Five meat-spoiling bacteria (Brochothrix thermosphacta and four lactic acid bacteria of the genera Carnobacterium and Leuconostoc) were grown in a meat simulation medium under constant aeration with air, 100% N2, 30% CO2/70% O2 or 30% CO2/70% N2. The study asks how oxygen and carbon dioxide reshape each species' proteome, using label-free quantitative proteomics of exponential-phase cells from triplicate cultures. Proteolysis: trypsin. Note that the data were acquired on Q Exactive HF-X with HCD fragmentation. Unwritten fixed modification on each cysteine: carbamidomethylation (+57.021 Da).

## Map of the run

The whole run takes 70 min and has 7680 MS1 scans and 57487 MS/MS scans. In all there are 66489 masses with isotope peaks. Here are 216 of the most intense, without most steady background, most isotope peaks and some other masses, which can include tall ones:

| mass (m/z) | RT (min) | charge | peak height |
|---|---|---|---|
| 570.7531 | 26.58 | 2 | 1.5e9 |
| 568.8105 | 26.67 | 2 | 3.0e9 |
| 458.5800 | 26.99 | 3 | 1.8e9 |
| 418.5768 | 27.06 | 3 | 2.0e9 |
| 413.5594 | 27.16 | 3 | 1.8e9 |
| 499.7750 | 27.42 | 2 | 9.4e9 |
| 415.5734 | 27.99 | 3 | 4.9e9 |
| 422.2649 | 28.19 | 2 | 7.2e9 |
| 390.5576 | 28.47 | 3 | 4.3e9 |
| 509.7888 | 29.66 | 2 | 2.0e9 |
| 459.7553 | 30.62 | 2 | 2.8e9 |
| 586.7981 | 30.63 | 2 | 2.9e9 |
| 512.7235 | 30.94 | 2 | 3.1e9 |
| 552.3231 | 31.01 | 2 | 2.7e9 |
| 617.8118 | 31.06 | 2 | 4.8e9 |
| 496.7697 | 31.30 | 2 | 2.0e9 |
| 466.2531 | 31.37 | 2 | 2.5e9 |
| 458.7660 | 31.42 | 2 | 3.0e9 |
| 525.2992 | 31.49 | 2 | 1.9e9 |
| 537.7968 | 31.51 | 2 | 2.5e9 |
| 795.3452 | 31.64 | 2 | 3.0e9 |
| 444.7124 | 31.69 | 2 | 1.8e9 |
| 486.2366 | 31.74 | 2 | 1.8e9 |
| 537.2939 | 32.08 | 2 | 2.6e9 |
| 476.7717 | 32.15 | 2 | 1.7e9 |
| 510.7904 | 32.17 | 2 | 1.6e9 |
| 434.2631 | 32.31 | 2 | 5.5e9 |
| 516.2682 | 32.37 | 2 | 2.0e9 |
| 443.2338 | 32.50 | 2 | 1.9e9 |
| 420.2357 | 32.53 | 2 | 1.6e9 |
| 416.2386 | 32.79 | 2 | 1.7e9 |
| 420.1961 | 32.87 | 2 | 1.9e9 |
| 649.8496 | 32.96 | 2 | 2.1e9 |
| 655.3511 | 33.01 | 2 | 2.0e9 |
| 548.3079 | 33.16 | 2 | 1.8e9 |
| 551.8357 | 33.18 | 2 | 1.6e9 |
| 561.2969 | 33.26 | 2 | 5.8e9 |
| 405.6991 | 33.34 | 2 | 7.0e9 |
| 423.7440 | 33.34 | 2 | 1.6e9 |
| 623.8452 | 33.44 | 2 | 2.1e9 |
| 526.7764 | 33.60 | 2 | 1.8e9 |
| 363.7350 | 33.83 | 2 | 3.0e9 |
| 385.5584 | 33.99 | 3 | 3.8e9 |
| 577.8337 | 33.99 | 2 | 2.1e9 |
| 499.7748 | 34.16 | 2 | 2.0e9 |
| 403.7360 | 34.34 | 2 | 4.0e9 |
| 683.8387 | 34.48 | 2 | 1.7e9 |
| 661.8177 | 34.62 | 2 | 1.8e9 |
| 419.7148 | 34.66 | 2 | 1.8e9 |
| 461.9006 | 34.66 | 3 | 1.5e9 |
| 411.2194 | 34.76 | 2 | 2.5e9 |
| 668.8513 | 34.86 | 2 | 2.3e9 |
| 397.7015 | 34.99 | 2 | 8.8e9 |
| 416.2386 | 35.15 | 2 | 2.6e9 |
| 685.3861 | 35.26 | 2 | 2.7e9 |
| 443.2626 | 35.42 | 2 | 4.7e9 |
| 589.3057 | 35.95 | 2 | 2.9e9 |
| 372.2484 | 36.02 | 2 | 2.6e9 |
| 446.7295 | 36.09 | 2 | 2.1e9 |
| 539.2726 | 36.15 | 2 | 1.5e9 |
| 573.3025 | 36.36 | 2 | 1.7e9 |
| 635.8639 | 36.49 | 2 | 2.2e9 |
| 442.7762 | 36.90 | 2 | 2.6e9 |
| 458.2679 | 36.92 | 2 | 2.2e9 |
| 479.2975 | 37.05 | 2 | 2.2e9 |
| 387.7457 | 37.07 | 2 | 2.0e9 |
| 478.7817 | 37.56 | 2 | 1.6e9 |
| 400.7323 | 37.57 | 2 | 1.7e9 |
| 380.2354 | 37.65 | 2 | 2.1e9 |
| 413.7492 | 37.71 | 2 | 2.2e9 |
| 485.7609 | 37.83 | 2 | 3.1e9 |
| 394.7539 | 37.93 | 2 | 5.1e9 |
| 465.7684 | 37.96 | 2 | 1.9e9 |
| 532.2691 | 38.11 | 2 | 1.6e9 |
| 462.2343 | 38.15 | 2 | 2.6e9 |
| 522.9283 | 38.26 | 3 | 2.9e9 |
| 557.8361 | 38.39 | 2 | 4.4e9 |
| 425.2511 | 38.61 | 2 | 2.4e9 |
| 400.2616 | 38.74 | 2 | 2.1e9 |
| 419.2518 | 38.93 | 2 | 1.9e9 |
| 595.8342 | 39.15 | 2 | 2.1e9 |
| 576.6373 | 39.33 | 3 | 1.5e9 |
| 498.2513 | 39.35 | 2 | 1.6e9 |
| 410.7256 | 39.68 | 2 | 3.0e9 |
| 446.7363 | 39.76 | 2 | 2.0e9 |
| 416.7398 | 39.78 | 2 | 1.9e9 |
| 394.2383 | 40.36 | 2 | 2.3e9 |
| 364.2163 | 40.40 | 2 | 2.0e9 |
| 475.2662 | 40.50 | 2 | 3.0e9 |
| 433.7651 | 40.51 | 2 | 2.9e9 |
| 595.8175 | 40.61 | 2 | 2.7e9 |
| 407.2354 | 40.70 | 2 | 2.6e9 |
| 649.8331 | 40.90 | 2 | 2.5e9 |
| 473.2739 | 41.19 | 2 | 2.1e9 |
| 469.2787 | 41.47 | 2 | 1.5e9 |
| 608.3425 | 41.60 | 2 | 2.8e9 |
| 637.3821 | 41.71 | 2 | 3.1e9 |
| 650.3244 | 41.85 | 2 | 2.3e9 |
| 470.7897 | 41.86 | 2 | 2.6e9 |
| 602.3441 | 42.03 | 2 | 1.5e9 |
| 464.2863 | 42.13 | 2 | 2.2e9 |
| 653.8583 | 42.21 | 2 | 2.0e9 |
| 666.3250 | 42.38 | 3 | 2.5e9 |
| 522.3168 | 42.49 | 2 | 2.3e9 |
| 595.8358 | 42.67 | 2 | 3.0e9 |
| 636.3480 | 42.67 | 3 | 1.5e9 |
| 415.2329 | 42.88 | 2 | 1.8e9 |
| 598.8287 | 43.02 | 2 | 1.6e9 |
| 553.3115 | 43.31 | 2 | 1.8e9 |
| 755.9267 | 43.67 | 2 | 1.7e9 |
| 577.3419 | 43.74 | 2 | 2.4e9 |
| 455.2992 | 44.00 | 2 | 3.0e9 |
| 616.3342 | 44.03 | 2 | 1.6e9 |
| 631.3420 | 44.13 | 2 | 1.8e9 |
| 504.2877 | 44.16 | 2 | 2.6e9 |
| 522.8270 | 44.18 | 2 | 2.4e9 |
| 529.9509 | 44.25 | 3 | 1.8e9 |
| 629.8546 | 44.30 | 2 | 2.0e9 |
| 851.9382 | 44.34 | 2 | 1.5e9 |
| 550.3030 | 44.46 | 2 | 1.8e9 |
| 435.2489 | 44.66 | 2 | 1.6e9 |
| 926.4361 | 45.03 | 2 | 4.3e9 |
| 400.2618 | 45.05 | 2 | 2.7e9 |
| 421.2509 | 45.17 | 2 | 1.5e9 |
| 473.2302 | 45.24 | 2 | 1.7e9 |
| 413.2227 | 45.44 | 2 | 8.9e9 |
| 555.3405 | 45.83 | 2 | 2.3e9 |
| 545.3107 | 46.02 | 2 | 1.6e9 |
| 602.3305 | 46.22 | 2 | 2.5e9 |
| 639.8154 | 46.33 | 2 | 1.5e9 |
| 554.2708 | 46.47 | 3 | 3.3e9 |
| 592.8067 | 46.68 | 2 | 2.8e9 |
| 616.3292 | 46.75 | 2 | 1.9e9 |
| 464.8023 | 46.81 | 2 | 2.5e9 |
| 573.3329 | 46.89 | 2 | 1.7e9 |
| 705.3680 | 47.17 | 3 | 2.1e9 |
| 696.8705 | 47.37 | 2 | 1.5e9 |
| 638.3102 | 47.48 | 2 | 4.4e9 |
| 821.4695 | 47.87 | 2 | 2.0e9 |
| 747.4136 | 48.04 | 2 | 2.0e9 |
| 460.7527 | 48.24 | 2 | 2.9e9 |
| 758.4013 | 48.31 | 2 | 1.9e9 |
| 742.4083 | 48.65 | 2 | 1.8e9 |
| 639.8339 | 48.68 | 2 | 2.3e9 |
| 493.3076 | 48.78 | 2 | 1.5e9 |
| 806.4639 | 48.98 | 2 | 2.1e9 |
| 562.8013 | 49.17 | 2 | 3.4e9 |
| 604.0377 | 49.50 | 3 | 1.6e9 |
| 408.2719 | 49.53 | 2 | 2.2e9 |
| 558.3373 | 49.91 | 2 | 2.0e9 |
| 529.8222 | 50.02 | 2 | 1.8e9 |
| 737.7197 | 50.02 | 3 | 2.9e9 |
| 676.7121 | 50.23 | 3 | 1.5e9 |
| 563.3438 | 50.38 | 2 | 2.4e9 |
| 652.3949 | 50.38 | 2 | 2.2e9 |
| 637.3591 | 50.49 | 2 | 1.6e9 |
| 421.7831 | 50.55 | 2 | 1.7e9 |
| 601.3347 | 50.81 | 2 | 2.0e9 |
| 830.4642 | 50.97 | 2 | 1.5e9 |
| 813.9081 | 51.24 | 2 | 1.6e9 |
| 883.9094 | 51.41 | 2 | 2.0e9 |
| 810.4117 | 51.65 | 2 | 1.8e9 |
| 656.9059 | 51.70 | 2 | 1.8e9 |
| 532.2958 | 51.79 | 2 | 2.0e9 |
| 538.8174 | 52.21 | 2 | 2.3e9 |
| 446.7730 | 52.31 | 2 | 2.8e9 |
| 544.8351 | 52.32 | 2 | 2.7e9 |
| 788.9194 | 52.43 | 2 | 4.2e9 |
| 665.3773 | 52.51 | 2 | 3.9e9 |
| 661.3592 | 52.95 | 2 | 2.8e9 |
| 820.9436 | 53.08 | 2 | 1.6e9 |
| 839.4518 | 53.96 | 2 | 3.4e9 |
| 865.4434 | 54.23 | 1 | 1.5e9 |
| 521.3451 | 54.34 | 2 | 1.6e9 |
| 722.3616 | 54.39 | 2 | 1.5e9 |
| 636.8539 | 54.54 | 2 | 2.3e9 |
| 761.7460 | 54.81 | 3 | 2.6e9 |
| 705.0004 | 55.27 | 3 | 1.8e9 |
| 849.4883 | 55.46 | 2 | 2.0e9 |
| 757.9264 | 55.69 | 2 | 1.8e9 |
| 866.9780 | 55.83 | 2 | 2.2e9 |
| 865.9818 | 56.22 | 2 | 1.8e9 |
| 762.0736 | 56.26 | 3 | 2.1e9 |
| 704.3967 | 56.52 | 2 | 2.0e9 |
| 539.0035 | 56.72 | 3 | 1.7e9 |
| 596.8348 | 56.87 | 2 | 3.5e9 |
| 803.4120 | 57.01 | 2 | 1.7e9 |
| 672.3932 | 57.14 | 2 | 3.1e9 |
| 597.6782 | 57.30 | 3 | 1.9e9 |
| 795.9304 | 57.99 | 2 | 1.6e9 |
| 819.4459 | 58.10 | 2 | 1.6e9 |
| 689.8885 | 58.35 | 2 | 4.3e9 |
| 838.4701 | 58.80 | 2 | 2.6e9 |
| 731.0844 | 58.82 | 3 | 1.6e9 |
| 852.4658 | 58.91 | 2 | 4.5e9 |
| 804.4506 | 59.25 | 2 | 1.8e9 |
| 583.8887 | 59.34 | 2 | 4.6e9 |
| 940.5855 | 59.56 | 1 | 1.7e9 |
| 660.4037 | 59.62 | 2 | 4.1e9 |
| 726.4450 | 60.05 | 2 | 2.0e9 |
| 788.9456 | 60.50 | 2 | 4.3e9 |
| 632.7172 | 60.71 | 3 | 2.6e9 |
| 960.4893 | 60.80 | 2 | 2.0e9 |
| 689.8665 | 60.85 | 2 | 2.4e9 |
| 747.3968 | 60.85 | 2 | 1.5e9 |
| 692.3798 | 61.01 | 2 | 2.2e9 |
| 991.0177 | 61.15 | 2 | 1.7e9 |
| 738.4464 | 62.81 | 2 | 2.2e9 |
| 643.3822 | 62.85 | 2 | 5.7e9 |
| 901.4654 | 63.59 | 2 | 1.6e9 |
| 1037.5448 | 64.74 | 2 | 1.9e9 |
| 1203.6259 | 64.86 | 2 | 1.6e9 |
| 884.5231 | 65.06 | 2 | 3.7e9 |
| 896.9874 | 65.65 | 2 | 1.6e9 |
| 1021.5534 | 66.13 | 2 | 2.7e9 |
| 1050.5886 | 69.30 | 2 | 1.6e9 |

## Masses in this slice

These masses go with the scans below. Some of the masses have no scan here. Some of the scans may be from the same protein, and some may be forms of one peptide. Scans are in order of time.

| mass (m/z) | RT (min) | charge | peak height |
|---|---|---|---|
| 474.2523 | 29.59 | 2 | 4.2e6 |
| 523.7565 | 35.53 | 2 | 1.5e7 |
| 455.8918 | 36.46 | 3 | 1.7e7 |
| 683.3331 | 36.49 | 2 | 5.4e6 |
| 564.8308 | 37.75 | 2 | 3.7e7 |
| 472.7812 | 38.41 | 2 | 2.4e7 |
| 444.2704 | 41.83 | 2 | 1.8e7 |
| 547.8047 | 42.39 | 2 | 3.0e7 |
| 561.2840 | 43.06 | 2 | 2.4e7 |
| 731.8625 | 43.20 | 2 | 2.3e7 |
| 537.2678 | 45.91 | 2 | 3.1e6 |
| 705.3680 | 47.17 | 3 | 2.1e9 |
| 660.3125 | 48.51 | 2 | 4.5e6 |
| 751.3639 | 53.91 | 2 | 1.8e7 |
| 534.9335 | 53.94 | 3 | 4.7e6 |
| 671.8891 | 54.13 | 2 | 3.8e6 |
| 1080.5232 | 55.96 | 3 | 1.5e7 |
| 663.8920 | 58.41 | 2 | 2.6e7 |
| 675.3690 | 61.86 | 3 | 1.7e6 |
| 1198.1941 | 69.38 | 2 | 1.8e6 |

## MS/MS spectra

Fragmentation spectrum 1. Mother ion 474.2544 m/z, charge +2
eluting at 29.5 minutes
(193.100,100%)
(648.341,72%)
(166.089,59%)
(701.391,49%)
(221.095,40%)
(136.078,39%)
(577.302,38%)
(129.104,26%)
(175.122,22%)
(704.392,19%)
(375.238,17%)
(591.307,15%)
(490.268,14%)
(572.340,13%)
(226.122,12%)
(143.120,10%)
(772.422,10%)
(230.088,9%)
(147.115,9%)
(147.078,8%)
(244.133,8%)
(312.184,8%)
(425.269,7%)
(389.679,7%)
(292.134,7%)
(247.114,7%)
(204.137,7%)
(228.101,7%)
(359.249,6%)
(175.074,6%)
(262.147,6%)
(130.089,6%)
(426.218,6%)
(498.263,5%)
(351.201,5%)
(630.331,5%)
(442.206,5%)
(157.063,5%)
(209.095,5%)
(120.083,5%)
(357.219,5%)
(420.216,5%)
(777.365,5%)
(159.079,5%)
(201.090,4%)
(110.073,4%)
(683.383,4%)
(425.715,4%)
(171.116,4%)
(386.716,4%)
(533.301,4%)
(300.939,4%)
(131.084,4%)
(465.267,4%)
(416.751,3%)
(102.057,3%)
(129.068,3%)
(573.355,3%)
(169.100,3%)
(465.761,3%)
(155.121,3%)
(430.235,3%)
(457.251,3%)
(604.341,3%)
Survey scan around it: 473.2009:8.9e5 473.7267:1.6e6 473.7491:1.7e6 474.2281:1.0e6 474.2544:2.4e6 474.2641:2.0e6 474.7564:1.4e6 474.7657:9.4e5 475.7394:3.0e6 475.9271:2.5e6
Fragment assignments:
| m/z | ion |
|---|---|
| 147.115 | y1 +K |
| 204.137 | y2 +G |
| 420.216 | y4 +TD |
| 533.301 | y5 +L |
| 604.341 | y6 +A |
| 701.391 | y7 +P |
| 351.201 | y7++ |
| 247.114 | b2 +VM[Oxidation] |
| 129.104 | y1-H2O |
| 130.089 | y1-NH3 |
| 683.383 | y7-H2O |
Leading candidate: VM[Oxidation]PALTDGK
Reliability: probable
Source protein: Thymidylate kinase (tmk, A0A1D2KF56)

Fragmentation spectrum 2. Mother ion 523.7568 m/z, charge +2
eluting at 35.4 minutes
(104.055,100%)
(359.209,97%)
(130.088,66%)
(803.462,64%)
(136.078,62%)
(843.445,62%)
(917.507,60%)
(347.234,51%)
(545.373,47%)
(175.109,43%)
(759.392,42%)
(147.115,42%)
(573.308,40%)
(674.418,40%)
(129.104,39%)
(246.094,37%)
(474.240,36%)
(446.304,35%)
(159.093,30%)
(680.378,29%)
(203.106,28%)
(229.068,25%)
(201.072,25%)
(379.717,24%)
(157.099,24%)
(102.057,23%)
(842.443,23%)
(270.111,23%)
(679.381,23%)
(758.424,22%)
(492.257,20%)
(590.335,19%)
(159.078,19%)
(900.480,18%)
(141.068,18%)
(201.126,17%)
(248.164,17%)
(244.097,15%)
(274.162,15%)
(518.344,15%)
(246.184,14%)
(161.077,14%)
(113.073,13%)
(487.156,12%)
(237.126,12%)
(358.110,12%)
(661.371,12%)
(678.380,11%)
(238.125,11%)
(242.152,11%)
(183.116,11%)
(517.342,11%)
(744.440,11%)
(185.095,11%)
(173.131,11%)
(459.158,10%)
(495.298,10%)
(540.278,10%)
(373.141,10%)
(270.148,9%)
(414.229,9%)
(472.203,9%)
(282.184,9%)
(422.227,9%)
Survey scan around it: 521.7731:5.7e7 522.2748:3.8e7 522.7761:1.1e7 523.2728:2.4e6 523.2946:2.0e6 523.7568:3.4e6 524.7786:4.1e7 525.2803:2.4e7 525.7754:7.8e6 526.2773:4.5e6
Fragment assignments:
| m/z | ion |
|---|---|
| 359.209 | y3 +PSR |
| 474.240 | y4 +D |
| 573.308 | y5 +V |
| 759.392 | y6 +W |
| 159.078 | b2 +AS |
| 141.068 | b2-H2O |
| 270.111 | b3-H2O |
| 102.057 | immonium E |
| 159.093 | immonium W |
Leading candidate: ASEWVDPSR
Reliability: secure
Source protein: Anaerobic ribonucleoside-triphosphate reductase (nrdD, A0A291BWD3)

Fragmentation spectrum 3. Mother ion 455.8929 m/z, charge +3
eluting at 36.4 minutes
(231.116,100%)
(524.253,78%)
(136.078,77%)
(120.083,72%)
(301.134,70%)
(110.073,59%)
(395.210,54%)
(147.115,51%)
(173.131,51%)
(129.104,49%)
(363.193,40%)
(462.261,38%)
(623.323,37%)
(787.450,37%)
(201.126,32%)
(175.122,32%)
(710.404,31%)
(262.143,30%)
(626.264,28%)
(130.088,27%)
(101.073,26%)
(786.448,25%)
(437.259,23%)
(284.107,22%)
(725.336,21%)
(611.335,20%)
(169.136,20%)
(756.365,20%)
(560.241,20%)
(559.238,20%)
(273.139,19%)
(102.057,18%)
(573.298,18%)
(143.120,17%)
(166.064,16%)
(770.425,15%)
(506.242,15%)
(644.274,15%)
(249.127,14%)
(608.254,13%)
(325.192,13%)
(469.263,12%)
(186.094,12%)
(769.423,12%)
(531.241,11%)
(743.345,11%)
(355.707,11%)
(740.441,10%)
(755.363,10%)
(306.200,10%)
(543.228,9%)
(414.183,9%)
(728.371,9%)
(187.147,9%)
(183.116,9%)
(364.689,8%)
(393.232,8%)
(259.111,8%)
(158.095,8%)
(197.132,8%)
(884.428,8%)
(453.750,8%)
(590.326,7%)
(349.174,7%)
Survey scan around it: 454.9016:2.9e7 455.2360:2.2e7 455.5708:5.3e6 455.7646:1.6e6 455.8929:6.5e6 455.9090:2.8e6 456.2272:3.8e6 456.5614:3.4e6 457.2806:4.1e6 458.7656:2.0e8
Fragment assignments:
| m/z | ion |
|---|---|
| 175.122 | y1 +R |
| 395.210 | y3 +GY |
| 524.253 | y4 +E |
| 623.323 | y5 +V |
| 414.183 | b3 +EFH |
| 543.228 | b4 +E |
| 644.274 | b5 +T |
| 743.345 | b6 +V |
| 158.095 | y1-NH3 |
| 506.242 | y4-H2O |
| 259.111 | b2-H2O |
| 626.264 | b5-H2O |
| 725.336 | b6-H2O |
| 102.057 | a1 |
| 249.127 | a2 |
| 110.073 | immonium H |
| 120.083 | immonium F |
| 136.078 | immonium Y |
Leading candidate: EFHETVVEGYR
Reliability: secure
Source protein: Thymidylate kinase (tmk, A0A1D2KF56)

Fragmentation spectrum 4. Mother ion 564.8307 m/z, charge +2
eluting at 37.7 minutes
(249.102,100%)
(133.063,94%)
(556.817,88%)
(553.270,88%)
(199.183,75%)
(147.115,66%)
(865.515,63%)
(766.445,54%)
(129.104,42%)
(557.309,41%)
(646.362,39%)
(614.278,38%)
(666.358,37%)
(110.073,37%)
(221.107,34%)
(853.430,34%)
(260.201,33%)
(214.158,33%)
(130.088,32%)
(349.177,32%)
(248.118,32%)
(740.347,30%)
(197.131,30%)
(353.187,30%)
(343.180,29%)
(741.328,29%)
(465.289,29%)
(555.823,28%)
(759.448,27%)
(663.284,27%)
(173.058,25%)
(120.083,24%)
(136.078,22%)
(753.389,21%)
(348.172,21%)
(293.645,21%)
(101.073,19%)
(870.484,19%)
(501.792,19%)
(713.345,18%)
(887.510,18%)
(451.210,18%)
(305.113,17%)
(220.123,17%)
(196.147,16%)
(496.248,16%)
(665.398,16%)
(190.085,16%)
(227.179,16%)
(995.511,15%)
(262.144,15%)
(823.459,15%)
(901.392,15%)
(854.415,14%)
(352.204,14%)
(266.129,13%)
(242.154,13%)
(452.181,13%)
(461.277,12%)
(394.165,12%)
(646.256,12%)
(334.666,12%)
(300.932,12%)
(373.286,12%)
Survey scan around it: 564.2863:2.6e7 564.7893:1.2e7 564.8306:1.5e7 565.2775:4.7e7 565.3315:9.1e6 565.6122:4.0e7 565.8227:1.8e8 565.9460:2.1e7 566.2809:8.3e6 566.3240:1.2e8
Fragment assignments:
| m/z | ion |
|---|---|
| 147.115 | y1 +K |
| 260.201 | y2 +L |
| 461.277 | y4 +SN |
| 646.362 | y6 +GQ |
| 759.448 | y7 +L |
| 887.510 | y8 +Q |
| 242.154 | b2 +QI |
| 129.104 | y1-H2O |
| 130.088 | y1-NH3 |
| 870.484 | y8-NH3 |
| 352.204 | b3-H2O |
| 353.187 | b3-NH3 |
| 465.289 | b4-H2O |
| 101.073 | a1 |
| 214.158 | a2 |
| 555.823 | precursor-H2O++ |
Leading candidate: QIQLGQSNLK
Reliability: secure
Source protein: Aldo/keto reductase (CNY62_04575, A0A1D2KM98)
Likely co-fragmented peptide: AQHNYVNNSLGFSDK (3+), giving y2 262.144, y3 349.177, b4 451.210, y4 496.248, y5 553.270, b5 614.278, y6 666.358, b6 713.345, y7 753.389

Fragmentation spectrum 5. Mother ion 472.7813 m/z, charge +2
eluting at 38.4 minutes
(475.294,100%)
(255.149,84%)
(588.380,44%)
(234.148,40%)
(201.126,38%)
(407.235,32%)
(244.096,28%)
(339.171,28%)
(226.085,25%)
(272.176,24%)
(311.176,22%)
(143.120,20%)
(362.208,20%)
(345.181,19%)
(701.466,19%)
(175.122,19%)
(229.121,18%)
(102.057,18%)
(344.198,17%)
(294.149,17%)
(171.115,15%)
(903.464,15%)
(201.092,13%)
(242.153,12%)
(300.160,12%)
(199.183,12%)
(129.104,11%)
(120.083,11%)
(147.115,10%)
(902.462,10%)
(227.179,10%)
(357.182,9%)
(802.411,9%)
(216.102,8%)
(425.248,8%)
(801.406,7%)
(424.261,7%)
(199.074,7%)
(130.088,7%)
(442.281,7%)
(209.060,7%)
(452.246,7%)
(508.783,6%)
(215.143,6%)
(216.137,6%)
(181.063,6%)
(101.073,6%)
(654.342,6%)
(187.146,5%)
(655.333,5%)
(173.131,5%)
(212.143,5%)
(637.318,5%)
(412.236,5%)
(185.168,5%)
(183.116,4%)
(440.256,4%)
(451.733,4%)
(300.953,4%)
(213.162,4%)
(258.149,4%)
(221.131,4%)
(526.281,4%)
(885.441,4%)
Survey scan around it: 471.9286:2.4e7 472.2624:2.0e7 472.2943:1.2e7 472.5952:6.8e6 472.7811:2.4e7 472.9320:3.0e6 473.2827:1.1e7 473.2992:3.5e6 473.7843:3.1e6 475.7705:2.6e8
Fragment assignments:
| m/z | ion |
|---|---|
| 147.115 | y1 +K |
| 234.148 | y2 +S |
| 362.208 | y3 +Q |
| 475.294 | y4 +L |
| 588.380 | y5 +I |
| 701.466 | y6 +L |
| 244.096 | b2 +EN |
| 357.182 | b3 +L |
| 129.104 | y1-H2O |
| 130.088 | y1-NH3 |
| 216.137 | y2-H2O |
| 344.198 | y3-H2O |
| 345.181 | y3-NH3 |
| 226.085 | b2-H2O |
| 339.171 | b3-H2O |
| 102.057 | a1 |
| 216.102 | a2 |
| 199.183 | internal LI-CO |
| 227.179 | internal LI |
| 242.153 | internal LQ |
| 101.073 | immonium Q |
Leading candidate: ENLILQSK
Reliability: secure
Source protein: Aldo/keto reductase (CNY62_04575, A0A1D2KM98)
Likely co-fragmented peptide: VEAVLTFQNHQK (3+), giving b2 229.121, b3 300.160, y3 412.236, y4 526.281, y5 654.342, y6 801.406, y7 902.462

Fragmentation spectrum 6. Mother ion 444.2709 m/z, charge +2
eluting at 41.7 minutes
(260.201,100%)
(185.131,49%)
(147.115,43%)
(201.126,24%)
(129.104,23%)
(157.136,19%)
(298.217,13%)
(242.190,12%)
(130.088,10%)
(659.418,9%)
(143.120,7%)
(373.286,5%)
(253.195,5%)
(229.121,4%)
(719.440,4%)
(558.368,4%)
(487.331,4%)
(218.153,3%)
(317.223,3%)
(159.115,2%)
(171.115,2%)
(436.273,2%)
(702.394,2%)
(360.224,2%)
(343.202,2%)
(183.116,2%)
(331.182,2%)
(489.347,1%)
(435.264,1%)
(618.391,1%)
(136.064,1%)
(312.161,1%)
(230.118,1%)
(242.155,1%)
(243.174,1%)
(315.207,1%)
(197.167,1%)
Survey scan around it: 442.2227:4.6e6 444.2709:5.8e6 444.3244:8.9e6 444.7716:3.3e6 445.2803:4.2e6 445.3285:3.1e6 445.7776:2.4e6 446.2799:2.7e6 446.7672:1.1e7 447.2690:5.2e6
Fragment assignments:
| m/z | ion |
|---|---|
| 147.115 | y1 +K |
| 218.153 | y2 +A |
| 317.223 | y3 +V |
| 487.331 | y5 +GI |
| 558.368 | y6 +A |
| 659.418 | y7 +T |
| 229.121 | b2 +DL |
| 129.104 | y1-H2O |
| 130.088 | y1-NH3 |
| 312.161 | b3-H2O |
| 201.126 | a2 |
| 435.264 | precursor-H2O++ |
| 230.118 | internal TAG |
| 242.155 | internal AGI |
| 343.202 | internal LTAG |
Leading candidate: DLTAGIVAK
Reliability: probable
Source protein: Anaerobic ribonucleoside-triphosphate reductase (nrdD, A0A291BWD3)

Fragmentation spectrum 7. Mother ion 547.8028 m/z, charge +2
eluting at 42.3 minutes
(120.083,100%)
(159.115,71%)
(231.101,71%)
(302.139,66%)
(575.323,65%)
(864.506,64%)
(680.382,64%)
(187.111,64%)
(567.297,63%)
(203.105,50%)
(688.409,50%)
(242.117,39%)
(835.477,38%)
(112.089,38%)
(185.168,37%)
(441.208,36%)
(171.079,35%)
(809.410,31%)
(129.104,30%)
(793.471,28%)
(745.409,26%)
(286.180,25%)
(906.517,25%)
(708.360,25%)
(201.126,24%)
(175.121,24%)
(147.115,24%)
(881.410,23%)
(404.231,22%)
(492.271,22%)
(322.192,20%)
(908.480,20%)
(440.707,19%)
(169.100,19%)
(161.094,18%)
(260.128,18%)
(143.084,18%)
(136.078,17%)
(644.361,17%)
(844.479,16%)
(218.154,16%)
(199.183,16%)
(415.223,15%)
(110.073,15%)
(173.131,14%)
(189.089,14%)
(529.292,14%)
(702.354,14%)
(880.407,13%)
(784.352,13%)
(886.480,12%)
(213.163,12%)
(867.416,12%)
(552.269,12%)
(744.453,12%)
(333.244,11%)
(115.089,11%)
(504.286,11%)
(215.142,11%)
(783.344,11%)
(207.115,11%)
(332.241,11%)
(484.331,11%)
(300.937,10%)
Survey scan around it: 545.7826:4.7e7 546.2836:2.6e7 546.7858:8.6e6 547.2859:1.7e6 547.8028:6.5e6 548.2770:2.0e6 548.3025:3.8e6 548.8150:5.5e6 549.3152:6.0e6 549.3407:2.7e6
Fragment assignments:
| m/z | ion |
|---|---|
| 175.121 | y1 +R |
| 404.231 | y4 +AAS |
| 567.297 | y5 +Y |
| 680.382 | y6 +L |
| 793.471 | y7 +L |
| 864.506 | y8 +A |
| 231.101 | b2 +TE |
| 302.139 | b3 +A |
| 415.223 | b4 +L |
| 203.105 | a2 |
| 112.089 | immonium R-NH3 |
| 136.078 | immonium Y |
Leading candidate: TEALLYAASR
Reliability: secure
Source protein: Thymidylate kinase (tmk, A0A1D2KF56)

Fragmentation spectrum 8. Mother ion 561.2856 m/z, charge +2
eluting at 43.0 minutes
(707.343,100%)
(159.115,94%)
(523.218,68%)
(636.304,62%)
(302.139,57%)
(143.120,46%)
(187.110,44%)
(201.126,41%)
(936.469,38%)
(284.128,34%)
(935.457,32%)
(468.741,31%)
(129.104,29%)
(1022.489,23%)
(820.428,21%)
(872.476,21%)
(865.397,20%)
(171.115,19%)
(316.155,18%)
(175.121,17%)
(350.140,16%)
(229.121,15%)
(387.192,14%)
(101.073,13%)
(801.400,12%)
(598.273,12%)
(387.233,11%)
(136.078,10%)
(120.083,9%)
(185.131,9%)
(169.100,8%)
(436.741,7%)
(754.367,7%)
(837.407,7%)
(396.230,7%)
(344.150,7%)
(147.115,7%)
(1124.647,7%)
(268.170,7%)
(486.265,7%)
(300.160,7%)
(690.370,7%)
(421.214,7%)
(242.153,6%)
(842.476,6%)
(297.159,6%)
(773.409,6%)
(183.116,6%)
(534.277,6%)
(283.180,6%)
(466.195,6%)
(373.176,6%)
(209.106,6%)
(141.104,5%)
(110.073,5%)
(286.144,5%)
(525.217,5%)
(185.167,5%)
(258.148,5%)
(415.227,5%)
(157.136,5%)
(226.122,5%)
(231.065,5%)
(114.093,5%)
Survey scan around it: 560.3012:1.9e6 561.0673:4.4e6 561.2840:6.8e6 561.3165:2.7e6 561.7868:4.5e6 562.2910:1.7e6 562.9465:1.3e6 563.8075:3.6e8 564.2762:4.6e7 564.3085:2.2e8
Fragment assignments:
| m/z | ion |
|---|---|
| 175.121 | y1 +R |
| 466.195 | y3 +CM |
| 523.218 | y4 +G |
| 636.304 | y5 +L |
| 707.343 | y6 +A |
| 820.428 | y7 +I |
| 935.457 | y8 +D |
| 1022.489 | y9 +S |
| 187.110 | b2 +VS |
| 302.139 | b3 +D |
| 415.227 | b4 +I |
| 486.265 | b5 +A |
| 169.100 | b2-H2O |
| 284.128 | b3-H2O |
| 159.115 | a2 |
| 143.120 | internal LG-CO |
| 157.136 | internal IA-CO |
| 171.115 | internal LG |
| 185.131 | internal IA |
| 201.126 | internal DI-CO |
| 229.121 | internal DI |
| 242.153 | internal ALG |
| 300.160 | internal DIA |
| 316.155 | internal SDI |
| 387.192 | internal SDIA |
| 936.469 | y8 M+1 |
Leading candidate: VSDIALGCMR
Reliability: secure
Source protein: Aldo/keto reductase (CNY62_04575, A0A1D2KM98)

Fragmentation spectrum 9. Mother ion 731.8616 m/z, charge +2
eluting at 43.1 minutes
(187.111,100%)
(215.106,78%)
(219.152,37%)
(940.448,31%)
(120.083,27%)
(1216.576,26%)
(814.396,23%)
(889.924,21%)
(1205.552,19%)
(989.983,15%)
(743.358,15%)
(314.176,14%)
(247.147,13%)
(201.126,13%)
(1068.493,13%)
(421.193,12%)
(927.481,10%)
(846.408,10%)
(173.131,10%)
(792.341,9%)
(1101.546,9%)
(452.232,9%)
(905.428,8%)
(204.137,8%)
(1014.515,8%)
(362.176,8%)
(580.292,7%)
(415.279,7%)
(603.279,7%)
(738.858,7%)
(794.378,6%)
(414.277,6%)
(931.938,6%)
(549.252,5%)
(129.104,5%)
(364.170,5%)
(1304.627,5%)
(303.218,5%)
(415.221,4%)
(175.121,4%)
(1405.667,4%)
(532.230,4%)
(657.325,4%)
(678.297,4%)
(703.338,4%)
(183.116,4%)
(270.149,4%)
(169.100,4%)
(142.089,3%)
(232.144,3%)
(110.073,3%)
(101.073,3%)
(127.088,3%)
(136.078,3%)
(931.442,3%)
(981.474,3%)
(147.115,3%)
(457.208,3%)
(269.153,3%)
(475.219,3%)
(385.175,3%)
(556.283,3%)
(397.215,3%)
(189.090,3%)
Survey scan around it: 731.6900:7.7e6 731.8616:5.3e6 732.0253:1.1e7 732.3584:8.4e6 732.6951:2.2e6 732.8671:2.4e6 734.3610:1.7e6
Fragment assignments:
| m/z | ion |
|---|---|
| 175.121 | y1 +R |
| 232.144 | y2 +G |
| 452.232 | y4 +GY |
| 580.292 | y5 +Q |
| 743.358 | y6 +Y |
| 814.396 | y7 +A |
| 927.481 | y8 +L |
| 1014.515 | y9 +S |
| 1101.546 | y10 +S |
| 1216.576 | y11 +D |
| 247.147 | b2 +FV |
| 362.176 | b3 +D |
| 219.152 | a2 |
| 101.073 | immonium Q |
| 120.083 | immonium F |
| 136.078 | immonium Y |
Leading candidate: FVDSSLAYQGYGR
Reliability: secure
Source protein: Thymidylate kinase (tmk, A0A1D2KF56)

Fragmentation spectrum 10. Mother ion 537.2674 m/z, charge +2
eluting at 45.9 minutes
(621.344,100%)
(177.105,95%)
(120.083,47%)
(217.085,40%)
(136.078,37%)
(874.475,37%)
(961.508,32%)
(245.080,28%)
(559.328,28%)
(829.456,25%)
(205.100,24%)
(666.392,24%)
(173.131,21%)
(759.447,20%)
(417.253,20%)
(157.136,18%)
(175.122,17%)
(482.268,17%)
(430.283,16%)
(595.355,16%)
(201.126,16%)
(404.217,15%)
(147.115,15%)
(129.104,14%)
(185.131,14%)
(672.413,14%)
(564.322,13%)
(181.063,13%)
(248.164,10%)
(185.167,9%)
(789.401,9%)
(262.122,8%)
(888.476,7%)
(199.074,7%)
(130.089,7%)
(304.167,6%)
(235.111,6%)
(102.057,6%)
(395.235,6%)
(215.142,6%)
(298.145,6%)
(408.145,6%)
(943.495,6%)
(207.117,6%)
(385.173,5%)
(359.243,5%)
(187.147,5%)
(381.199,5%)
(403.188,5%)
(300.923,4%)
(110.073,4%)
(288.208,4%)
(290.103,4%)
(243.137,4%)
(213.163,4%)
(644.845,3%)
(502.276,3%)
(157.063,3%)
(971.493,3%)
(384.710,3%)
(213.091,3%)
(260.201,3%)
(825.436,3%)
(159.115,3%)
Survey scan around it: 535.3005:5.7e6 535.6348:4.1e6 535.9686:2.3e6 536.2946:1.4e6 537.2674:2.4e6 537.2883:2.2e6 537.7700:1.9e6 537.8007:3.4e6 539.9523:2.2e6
Fragment assignments:
| m/z | ion |
|---|---|
| 147.115 | y1 +K |
| 248.164 | y2 +T |
| 395.235 | y3 +F |
| 482.268 | y4 +S |
| 595.355 | y5 +L |
| 666.392 | y6 +A |
| 829.456 | y7 +Y |
| 245.080 | b2 +DE |
| 408.145 | b3 +Y |
| 129.104 | y1-H2O |
| 130.089 | y1-NH3 |
| 217.085 | a2 |
| 102.057 | immonium E |
| 120.083 | immonium F |
| 136.078 | immonium Y |
Leading candidate: DEYALSFTK
Reliability: secure
Source protein: Anaerobic ribonucleoside-triphosphate reductase (nrdD, A0A291BWD3)
Likely co-fragmented peptide: LSDSLEAALR (2+), giving y1 175.122, b2 201.126, y2 288.208, y3 359.243, b4 403.188, y4 430.283, y5 559.328, y6 672.413, y7 759.447, y8 874.475, y9 961.508

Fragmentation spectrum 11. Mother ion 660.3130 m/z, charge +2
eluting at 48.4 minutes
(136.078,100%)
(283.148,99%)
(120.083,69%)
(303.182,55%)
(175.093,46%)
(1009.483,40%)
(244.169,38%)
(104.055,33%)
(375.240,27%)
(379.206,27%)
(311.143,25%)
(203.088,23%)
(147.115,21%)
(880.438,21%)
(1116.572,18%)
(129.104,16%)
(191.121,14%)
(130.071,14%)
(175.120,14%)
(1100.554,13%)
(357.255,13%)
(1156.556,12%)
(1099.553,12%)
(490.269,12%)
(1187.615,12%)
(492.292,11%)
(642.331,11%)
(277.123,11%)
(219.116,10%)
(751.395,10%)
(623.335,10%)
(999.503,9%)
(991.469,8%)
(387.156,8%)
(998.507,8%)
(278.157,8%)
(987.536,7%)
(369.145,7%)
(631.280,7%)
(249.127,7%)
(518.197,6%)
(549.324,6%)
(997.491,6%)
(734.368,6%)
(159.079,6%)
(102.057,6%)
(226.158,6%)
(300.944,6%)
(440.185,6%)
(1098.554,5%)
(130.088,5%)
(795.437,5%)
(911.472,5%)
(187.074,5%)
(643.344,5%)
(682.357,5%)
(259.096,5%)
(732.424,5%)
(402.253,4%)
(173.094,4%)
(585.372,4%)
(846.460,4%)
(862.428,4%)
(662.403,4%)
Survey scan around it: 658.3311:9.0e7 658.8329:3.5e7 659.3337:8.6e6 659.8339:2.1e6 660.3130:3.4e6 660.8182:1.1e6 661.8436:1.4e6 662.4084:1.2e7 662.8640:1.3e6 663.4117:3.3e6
Fragment assignments:
| m/z | ion |
|---|---|
| 147.115 | y1 +K |
| 278.157 | y2 +M |
| 379.206 | y3 +T |
| 492.292 | y4 +I |
| 623.335 | y5 +M |
| 751.395 | y6 +Q |
| 880.438 | y7 +E |
| 1009.483 | y8 +E |
| 1156.556 | y9 +F |
| 311.143 | b2 +YF |
| 440.185 | b3 +E |
| 129.104 | y1-H2O |
| 130.088 | y1-NH3 |
| 734.368 | y6-NH3 |
| 862.428 | y7-H2O |
| 991.469 | y8-H2O |
| 283.148 | a2 |
| 249.127 | internal FE-CO |
| 259.096 | internal EE |
| 277.123 | internal FE |
| 369.145 | internal EEQ-H2O |
| 387.156 | internal EEQ |
| 518.197 | internal EEQM |
| 102.057 | immonium E |
| 104.055 | immonium M |
| 120.083 | immonium F |
| 136.078 | immonium Y |
Leading candidate: YFEEQMITMK
Reliability: secure
Source protein: Anaerobic ribonucleoside-triphosphate reductase (nrdD, A0A291BWD3)

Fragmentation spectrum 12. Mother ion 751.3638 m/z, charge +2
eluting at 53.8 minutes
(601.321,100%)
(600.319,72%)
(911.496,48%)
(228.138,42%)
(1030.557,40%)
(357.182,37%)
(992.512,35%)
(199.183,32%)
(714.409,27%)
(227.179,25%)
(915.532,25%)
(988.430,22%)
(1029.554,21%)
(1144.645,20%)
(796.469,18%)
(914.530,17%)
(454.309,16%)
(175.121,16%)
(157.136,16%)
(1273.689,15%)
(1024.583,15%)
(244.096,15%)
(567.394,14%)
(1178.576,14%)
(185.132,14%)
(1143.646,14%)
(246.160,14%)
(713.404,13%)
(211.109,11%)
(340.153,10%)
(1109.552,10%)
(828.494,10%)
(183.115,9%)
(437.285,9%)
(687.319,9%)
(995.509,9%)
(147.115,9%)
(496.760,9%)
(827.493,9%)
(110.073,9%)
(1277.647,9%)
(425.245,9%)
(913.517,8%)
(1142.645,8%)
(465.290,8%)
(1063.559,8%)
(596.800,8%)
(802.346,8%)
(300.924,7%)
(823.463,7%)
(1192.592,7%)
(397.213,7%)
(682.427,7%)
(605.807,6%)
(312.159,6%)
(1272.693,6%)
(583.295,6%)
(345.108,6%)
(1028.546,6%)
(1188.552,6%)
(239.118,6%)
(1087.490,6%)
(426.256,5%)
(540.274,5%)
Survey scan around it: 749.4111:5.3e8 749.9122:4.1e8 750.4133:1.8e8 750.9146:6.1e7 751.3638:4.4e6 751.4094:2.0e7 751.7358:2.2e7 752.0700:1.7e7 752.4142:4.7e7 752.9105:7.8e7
Fragment assignments:
| m/z | ion |
|---|---|
| 175.121 | y1 +R |
| 687.319 | y5 |
| 802.346 | y6 +D |
| 988.430 | y7 +W |
| 1087.490 | y8 +V |
| 1188.552 | y9 +T |
| 185.132 | b2 +AL |
| 397.213 | b4-H2O |
| 157.136 | a2 |
Leading candidate: ALETVWDYAYDR
Reliability: probable
Source protein: Anaerobic ribonucleoside-triphosphate reductase (nrdD, A0A291BWD3)

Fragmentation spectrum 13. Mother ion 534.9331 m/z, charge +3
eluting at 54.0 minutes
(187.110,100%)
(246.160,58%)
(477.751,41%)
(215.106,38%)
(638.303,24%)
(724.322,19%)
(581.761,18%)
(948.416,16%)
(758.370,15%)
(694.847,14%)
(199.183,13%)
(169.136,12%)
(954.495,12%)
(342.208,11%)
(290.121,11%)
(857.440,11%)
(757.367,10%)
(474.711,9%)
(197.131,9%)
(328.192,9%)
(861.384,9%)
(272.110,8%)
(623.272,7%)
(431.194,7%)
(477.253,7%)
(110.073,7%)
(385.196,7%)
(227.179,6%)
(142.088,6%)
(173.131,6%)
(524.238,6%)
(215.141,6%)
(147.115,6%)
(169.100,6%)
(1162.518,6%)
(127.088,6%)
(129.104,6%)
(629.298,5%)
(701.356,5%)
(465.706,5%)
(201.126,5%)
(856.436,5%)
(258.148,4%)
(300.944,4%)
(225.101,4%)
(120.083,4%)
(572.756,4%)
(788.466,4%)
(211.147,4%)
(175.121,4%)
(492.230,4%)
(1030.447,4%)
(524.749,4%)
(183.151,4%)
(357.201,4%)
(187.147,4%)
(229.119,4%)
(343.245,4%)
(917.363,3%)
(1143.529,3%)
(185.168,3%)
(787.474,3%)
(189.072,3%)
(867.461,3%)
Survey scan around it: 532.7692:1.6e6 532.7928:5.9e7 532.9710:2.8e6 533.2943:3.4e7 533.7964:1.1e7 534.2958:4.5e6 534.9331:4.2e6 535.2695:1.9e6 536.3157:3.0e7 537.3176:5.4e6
Fragment assignments:
| m/z | ion |
|---|---|
| 175.121 | y1 +R |
| 246.160 | y2 +A |
| 492.230 | y4 +MD |
| 623.272 | y5 +M |
| 724.322 | y6 +T |
| 861.384 | y7 +H |
| 431.194 | y7++ |
| 948.416 | y8 +S |
| 474.711 | y8++ |
| 1162.518 | y10 +DV |
| 581.761 | y10++ |
| 638.303 | y11++ +L |
| 694.847 | y12++ +I |
| 215.106 | b2 +DV |
| 328.192 | b3 +I |
| 465.706 | y8-H2O++ |
| 572.756 | y10-H2O++ |
| 629.298 | y11-H2O++ |
| 187.110 | a2 |
| 199.183 | internal IL-CO |
| 225.101 | internal SH |
| 227.179 | internal IL |
| 342.208 | internal ILD |
| 110.073 | immonium H |
Leading candidate: DVILDVSHTMMDAR
Reliability: secure
Source protein: Thymidylate kinase (tmk, A0A1D2KF56)

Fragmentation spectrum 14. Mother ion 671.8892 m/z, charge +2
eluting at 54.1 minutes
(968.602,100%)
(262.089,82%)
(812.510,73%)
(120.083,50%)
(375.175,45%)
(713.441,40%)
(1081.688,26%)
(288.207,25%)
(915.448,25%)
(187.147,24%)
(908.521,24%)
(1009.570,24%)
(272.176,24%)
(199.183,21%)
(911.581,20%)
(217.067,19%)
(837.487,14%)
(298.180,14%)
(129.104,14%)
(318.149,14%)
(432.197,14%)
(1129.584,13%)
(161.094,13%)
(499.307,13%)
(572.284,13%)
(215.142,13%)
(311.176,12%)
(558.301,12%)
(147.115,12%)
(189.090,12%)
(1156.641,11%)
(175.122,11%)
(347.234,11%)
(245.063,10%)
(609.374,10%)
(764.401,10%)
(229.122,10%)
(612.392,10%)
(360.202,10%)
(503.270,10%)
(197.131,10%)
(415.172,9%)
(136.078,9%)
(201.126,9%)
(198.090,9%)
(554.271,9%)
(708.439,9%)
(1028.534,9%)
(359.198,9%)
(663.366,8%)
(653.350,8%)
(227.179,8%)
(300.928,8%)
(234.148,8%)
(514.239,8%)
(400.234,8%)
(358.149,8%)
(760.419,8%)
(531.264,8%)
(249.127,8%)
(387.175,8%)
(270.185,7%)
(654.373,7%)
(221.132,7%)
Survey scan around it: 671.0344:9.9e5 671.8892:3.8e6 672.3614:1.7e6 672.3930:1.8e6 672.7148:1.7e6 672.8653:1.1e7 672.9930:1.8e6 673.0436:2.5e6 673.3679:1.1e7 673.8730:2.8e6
Fragment assignments:
| m/z | ion |
|---|---|
| 175.122 | y1 +R |
| 272.176 | y2 +P |
| 499.307 | y4 +NL |
| 612.392 | y5 +L |
| 713.441 | y6 +T |
| 812.510 | y7 +V |
| 911.581 | y8 +V |
| 968.602 | y9 +G |
| 1081.688 | y10 +L |
| 262.089 | b2 +M[Oxidation]N |
| 375.175 | b3 +L |
| 432.197 | b4 +G |
| 531.264 | b5 +V |
| 198.090 | b2-CH4SO |
| 245.063 | b2-NH3 |
| 311.176 | b3-CH4SO |
| 358.149 | b3-NH3 |
| 415.172 | b4-NH3 |
| 514.239 | b5-NH3 |
| 503.270 | a5 |
| 187.147 | internal TL-CO |
| 197.131 | internal TL-H2O |
| 201.126 | internal VT |
| 215.142 | internal TL |
| 270.185 | internal LGV |
Leading candidate: M[Oxidation]NLGVVTLNLPR
Reliability: secure
Source protein: Anaerobic ribonucleoside-triphosphate reductase (nrdD, A0A291BWD3)

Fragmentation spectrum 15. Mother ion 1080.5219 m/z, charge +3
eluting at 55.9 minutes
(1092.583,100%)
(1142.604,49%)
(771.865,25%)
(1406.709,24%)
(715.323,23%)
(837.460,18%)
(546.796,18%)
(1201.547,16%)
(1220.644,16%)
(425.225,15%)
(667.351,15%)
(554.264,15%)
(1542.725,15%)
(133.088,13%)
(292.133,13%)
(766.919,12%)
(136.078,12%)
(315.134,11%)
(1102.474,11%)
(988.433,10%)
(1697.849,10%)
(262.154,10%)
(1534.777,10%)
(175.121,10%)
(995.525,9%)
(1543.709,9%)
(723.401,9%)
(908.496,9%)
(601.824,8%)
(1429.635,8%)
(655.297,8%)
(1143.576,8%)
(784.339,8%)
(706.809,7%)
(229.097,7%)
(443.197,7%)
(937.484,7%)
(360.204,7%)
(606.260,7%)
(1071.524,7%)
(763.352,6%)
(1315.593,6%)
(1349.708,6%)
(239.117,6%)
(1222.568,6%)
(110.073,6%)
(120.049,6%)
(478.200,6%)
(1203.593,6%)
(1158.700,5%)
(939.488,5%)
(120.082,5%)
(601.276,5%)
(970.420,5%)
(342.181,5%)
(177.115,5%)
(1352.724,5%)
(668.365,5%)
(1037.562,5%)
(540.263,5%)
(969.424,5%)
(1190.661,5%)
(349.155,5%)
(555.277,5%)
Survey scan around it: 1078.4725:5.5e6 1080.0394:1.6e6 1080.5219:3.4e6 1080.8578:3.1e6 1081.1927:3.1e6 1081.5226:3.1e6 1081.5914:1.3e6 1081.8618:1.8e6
Fragment assignments:
| m/z | ion |
|---|---|
| 175.121 | y1 +R |
| 262.154 | y2 +S |
| 425.225 | y3 +Y |
| 554.264 | y4 +E |
| 667.351 | y5 +L |
| 837.460 | y7 +GL |
| 908.496 | y8 +A |
| 995.525 | y9 +S |
| 1092.583 | y10 +P |
| 546.796 | y10++ |
| 1220.644 | y11 +Q |
| 1406.709 | y13 +GE |
| 1534.777 | y14 +Q |
| 1697.849 | y15 +Y |
| 239.117 | b2 +HT |
| 540.263 | b5 +GML |
| 655.297 | b6 +D |
| 784.339 | b7 +E |
| 988.433 | b9 +GF |
| 1102.474 | b10 +N |
| 1201.547 | b11 +V |
| 601.276 | b11++ |
| 1315.593 | b12 +N |
| 1429.635 | b13 +N |
| 715.323 | b13++ |
| 1542.725 | b14 +I |
| 771.865 | b14++ |
| 601.824 | y11-H2O++ |
| 970.420 | b9-H2O |
| 706.809 | b13-NH3++ |
| 763.352 | b14-NH3++ |
| 229.097 | internal NN |
| 292.133 | internal YQ |
| 315.134 | internal QGE |
| 342.181 | internal NNI |
| 349.155 | internal YQG |
| 443.197 | internal QGEQ |
| 478.200 | internal YQGE |
| 110.073 | immonium H |
| 120.082 | immonium F |
| 136.078 | immonium Y |
Leading candidate: HTGMLDEGFNVNNIYQGEQPSAGLLEYSR
Reliability: secure
Source protein: Aldo/keto reductase (CNY62_04575, A0A1D2KM98)

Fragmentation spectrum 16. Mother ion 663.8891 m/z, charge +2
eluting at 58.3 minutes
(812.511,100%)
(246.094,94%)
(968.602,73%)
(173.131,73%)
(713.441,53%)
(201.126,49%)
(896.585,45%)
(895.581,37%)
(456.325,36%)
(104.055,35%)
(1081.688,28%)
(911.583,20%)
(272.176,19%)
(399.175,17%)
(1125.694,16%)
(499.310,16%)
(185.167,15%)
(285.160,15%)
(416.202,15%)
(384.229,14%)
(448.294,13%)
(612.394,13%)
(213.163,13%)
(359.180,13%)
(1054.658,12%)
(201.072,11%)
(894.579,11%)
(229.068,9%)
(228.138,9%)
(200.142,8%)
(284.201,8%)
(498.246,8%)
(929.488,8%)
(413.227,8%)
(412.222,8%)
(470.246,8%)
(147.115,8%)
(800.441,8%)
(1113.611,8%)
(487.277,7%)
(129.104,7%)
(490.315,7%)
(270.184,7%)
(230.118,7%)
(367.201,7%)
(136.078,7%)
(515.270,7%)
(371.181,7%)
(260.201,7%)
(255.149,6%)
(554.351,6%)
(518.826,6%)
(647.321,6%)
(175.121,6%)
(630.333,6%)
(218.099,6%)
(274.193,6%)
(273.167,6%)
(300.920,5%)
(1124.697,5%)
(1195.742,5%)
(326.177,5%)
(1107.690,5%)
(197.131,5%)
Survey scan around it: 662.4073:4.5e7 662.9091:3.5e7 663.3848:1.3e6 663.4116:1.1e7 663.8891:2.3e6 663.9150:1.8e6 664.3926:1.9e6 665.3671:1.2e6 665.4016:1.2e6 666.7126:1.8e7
Compared with scan 14, the neutral mass is about 16.00 Da lighter. Recurring here: scan 14's y2, y4, y5, y6, y7, y8, y9 and y10. Moved by the same mass: scan 14's b2 to 246.094, b3 to 359.180, b4 to 416.202, b5 to 515.270.
Fragment assignments:
| m/z | ion |
|---|---|
| 175.121 | y1 +R |
| 272.176 | y2 +P |
| 499.310 | y4 +NL |
| 612.394 | y5 +L |
| 713.441 | y6 +T |
| 812.511 | y7 +V |
| 911.583 | y8 +V |
| 968.602 | y9 +G |
| 1081.688 | y10 +L |
| 1195.742 | y11 +N |
| 246.094 | b2 +MN |
| 359.180 | b3 +L |
| 416.202 | b4 +G |
| 515.270 | b5 +V |
| 255.149 | y2-NH3 |
| 229.068 | b2-NH3 |
| 399.175 | b4-NH3 |
| 498.246 | b5-NH3 |
| 218.099 | a2 |
| 487.277 | a5 |
| 173.131 | internal VT-CO |
| 200.142 | internal NL-CO |
| 201.126 | internal VT |
| 228.138 | internal NL |
| 270.184 | internal LGV |
| 285.160 | internal NLG |
| 384.229 | internal NLGV |
| 104.055 | immonium M |
Leading candidate: MNLGVVTLNLPR
Reliability: secure
Source protein: Anaerobic ribonucleoside-triphosphate reductase (nrdD, A0A291BWD3)

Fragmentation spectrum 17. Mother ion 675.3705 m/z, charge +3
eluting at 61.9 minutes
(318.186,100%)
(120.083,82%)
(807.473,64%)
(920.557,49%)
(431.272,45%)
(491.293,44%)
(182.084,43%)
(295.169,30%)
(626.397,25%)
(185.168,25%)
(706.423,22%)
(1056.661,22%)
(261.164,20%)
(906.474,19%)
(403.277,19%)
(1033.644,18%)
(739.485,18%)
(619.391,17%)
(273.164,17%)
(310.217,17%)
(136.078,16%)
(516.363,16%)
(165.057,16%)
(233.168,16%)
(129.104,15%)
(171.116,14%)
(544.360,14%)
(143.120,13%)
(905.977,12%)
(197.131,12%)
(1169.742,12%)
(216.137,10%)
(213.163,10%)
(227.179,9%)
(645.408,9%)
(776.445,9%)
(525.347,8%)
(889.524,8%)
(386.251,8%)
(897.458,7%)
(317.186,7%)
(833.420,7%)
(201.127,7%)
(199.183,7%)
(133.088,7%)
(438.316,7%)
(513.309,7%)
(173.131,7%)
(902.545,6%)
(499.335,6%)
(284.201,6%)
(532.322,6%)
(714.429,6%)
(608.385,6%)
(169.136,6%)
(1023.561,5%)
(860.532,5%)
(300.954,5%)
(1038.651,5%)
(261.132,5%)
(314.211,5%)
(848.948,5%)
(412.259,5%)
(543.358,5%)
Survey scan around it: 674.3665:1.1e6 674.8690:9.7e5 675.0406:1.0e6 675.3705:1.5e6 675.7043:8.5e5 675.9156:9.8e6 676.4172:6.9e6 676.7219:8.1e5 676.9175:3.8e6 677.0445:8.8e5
Fragment assignments: nothing assigned
Leading candidate: no peptide assigned

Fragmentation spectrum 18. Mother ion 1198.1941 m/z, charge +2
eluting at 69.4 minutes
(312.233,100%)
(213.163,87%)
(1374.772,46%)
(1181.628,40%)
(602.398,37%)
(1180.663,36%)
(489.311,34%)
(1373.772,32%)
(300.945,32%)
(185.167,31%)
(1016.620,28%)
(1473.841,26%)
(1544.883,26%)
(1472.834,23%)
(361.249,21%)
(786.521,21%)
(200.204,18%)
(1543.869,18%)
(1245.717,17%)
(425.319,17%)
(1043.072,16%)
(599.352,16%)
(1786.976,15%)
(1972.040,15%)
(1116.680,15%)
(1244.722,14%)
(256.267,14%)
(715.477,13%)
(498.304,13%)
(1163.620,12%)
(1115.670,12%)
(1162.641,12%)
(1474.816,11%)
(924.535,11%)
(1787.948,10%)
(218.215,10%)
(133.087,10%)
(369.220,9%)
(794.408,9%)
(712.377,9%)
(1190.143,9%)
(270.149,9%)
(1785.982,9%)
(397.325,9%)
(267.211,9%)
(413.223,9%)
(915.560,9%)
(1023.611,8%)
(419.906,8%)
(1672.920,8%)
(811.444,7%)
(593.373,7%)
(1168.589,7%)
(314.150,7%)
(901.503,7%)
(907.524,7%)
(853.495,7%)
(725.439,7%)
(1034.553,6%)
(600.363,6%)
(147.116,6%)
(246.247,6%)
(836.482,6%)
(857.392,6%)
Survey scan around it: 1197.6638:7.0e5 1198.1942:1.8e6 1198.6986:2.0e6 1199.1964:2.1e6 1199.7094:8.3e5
Fragment assignments:
| m/z | ion |
|---|---|
| 147.116 | y1 +K |
| 361.249 | y3 +TL |
| 489.311 | y4 +Q |
| 602.398 | y5 +I |
| 715.477 | y6 +I |
| 786.521 | y7 +A |
| 915.560 | y8 +E |
| 1016.620 | y9 +T |
| 1115.670 | y10 +V |
| 1244.722 | y11 +E |
| 1373.772 | y12 +E |
| 1472.834 | y13 +V |
| 1543.869 | y14 +A |
| 836.482 | y15++ +Q |
| 1785.982 | y16 +N |
| 213.163 | b2 +IV |
| 312.233 | b3 +V |
| 425.319 | b4 +I |
| 593.373 | b6-NH3 |
| 185.167 | a2 |
| 397.325 | a4 |
| 314.150 | internal ANQ |
| 413.223 | internal INAN |
| 1116.680 | y10 M+1 |
| 1245.717 | y11 M+1 |
| 1374.772 | y12 M+1 |
| 1473.841 | y13 M+1 |
| 1544.883 | y14 M+1 |
| 1786.976 | y16 M+1 |
Leading candidate: IVVINANQAVEEVTEAIIQTLK
Reliability: secure
Source protein: Thymidylate kinase (tmk, A0A1D2KF56)

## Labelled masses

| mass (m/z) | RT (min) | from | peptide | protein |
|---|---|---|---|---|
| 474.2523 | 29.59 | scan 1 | VM[Oxidation]PALTDGK | tmk |
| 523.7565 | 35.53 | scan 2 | ASEWVDPSR | nrdD |
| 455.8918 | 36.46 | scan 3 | EFHETVVEGYR | tmk |
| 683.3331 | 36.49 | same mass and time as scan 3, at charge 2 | EFHETVVEGYR | tmk |
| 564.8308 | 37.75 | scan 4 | QIQLGQSNLK | Aldo/keto reductase (A0A1D2KM98) |
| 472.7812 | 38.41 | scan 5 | ENLILQSK | Aldo/keto reductase (A0A1D2KM98) |
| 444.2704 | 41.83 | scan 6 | DLTAGIVAK | nrdD |
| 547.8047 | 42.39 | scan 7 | TEALLYAASR | tmk |
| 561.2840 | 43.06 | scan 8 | VSDIALGCMR | Aldo/keto reductase (A0A1D2KM98) |
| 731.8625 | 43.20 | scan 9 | FVDSSLAYQGYGR | tmk |
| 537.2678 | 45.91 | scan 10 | DEYALSFTK | nrdD |
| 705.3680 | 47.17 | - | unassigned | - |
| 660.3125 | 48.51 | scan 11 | YFEEQMITMK | nrdD |
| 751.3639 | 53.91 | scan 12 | ALETVWDYAYDR | nrdD |
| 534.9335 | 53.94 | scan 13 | DVILDVSHTMMDAR | tmk |
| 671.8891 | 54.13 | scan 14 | M[Oxidation]NLGVVTLNLPR | nrdD |
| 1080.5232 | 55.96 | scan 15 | HTGMLDEGFNVNNIYQGEQPSAGLLEYSR | Aldo/keto reductase (A0A1D2KM98) |
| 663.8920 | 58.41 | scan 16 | MNLGVVTLNLPR | nrdD |
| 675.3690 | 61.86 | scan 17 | unassigned | - |
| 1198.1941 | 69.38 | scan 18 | IVVINANQAVEEVTEAIIQTLK | tmk |

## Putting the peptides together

- Scans 1, 3, 7, 9, 13 and 18: 6 peptides of Thymidylate kinase (tmk, A0A1D2KF56). These scans cover residues 53-76, 84-92, 99-111, 165-175 and 185-206 of its 220 residues.
- Scans 2, 6, 10, 11, 12, 14 and 16: 6 peptides of Anaerobic ribonucleoside-triphosphate reductase (nrdD, A0A291BWD3). These scans cover residues 41-49, 158-166, 168-176, 316-327, 342-351 and 531-542 of its 623 residues.
- Scans 4, 5, 8 and 15: 4 peptides of Aldo/keto reductase (CNY62_04575, A0A1D2KM98). These scans cover residues 3-22, 73-80 and 176-204 of its 304 residues.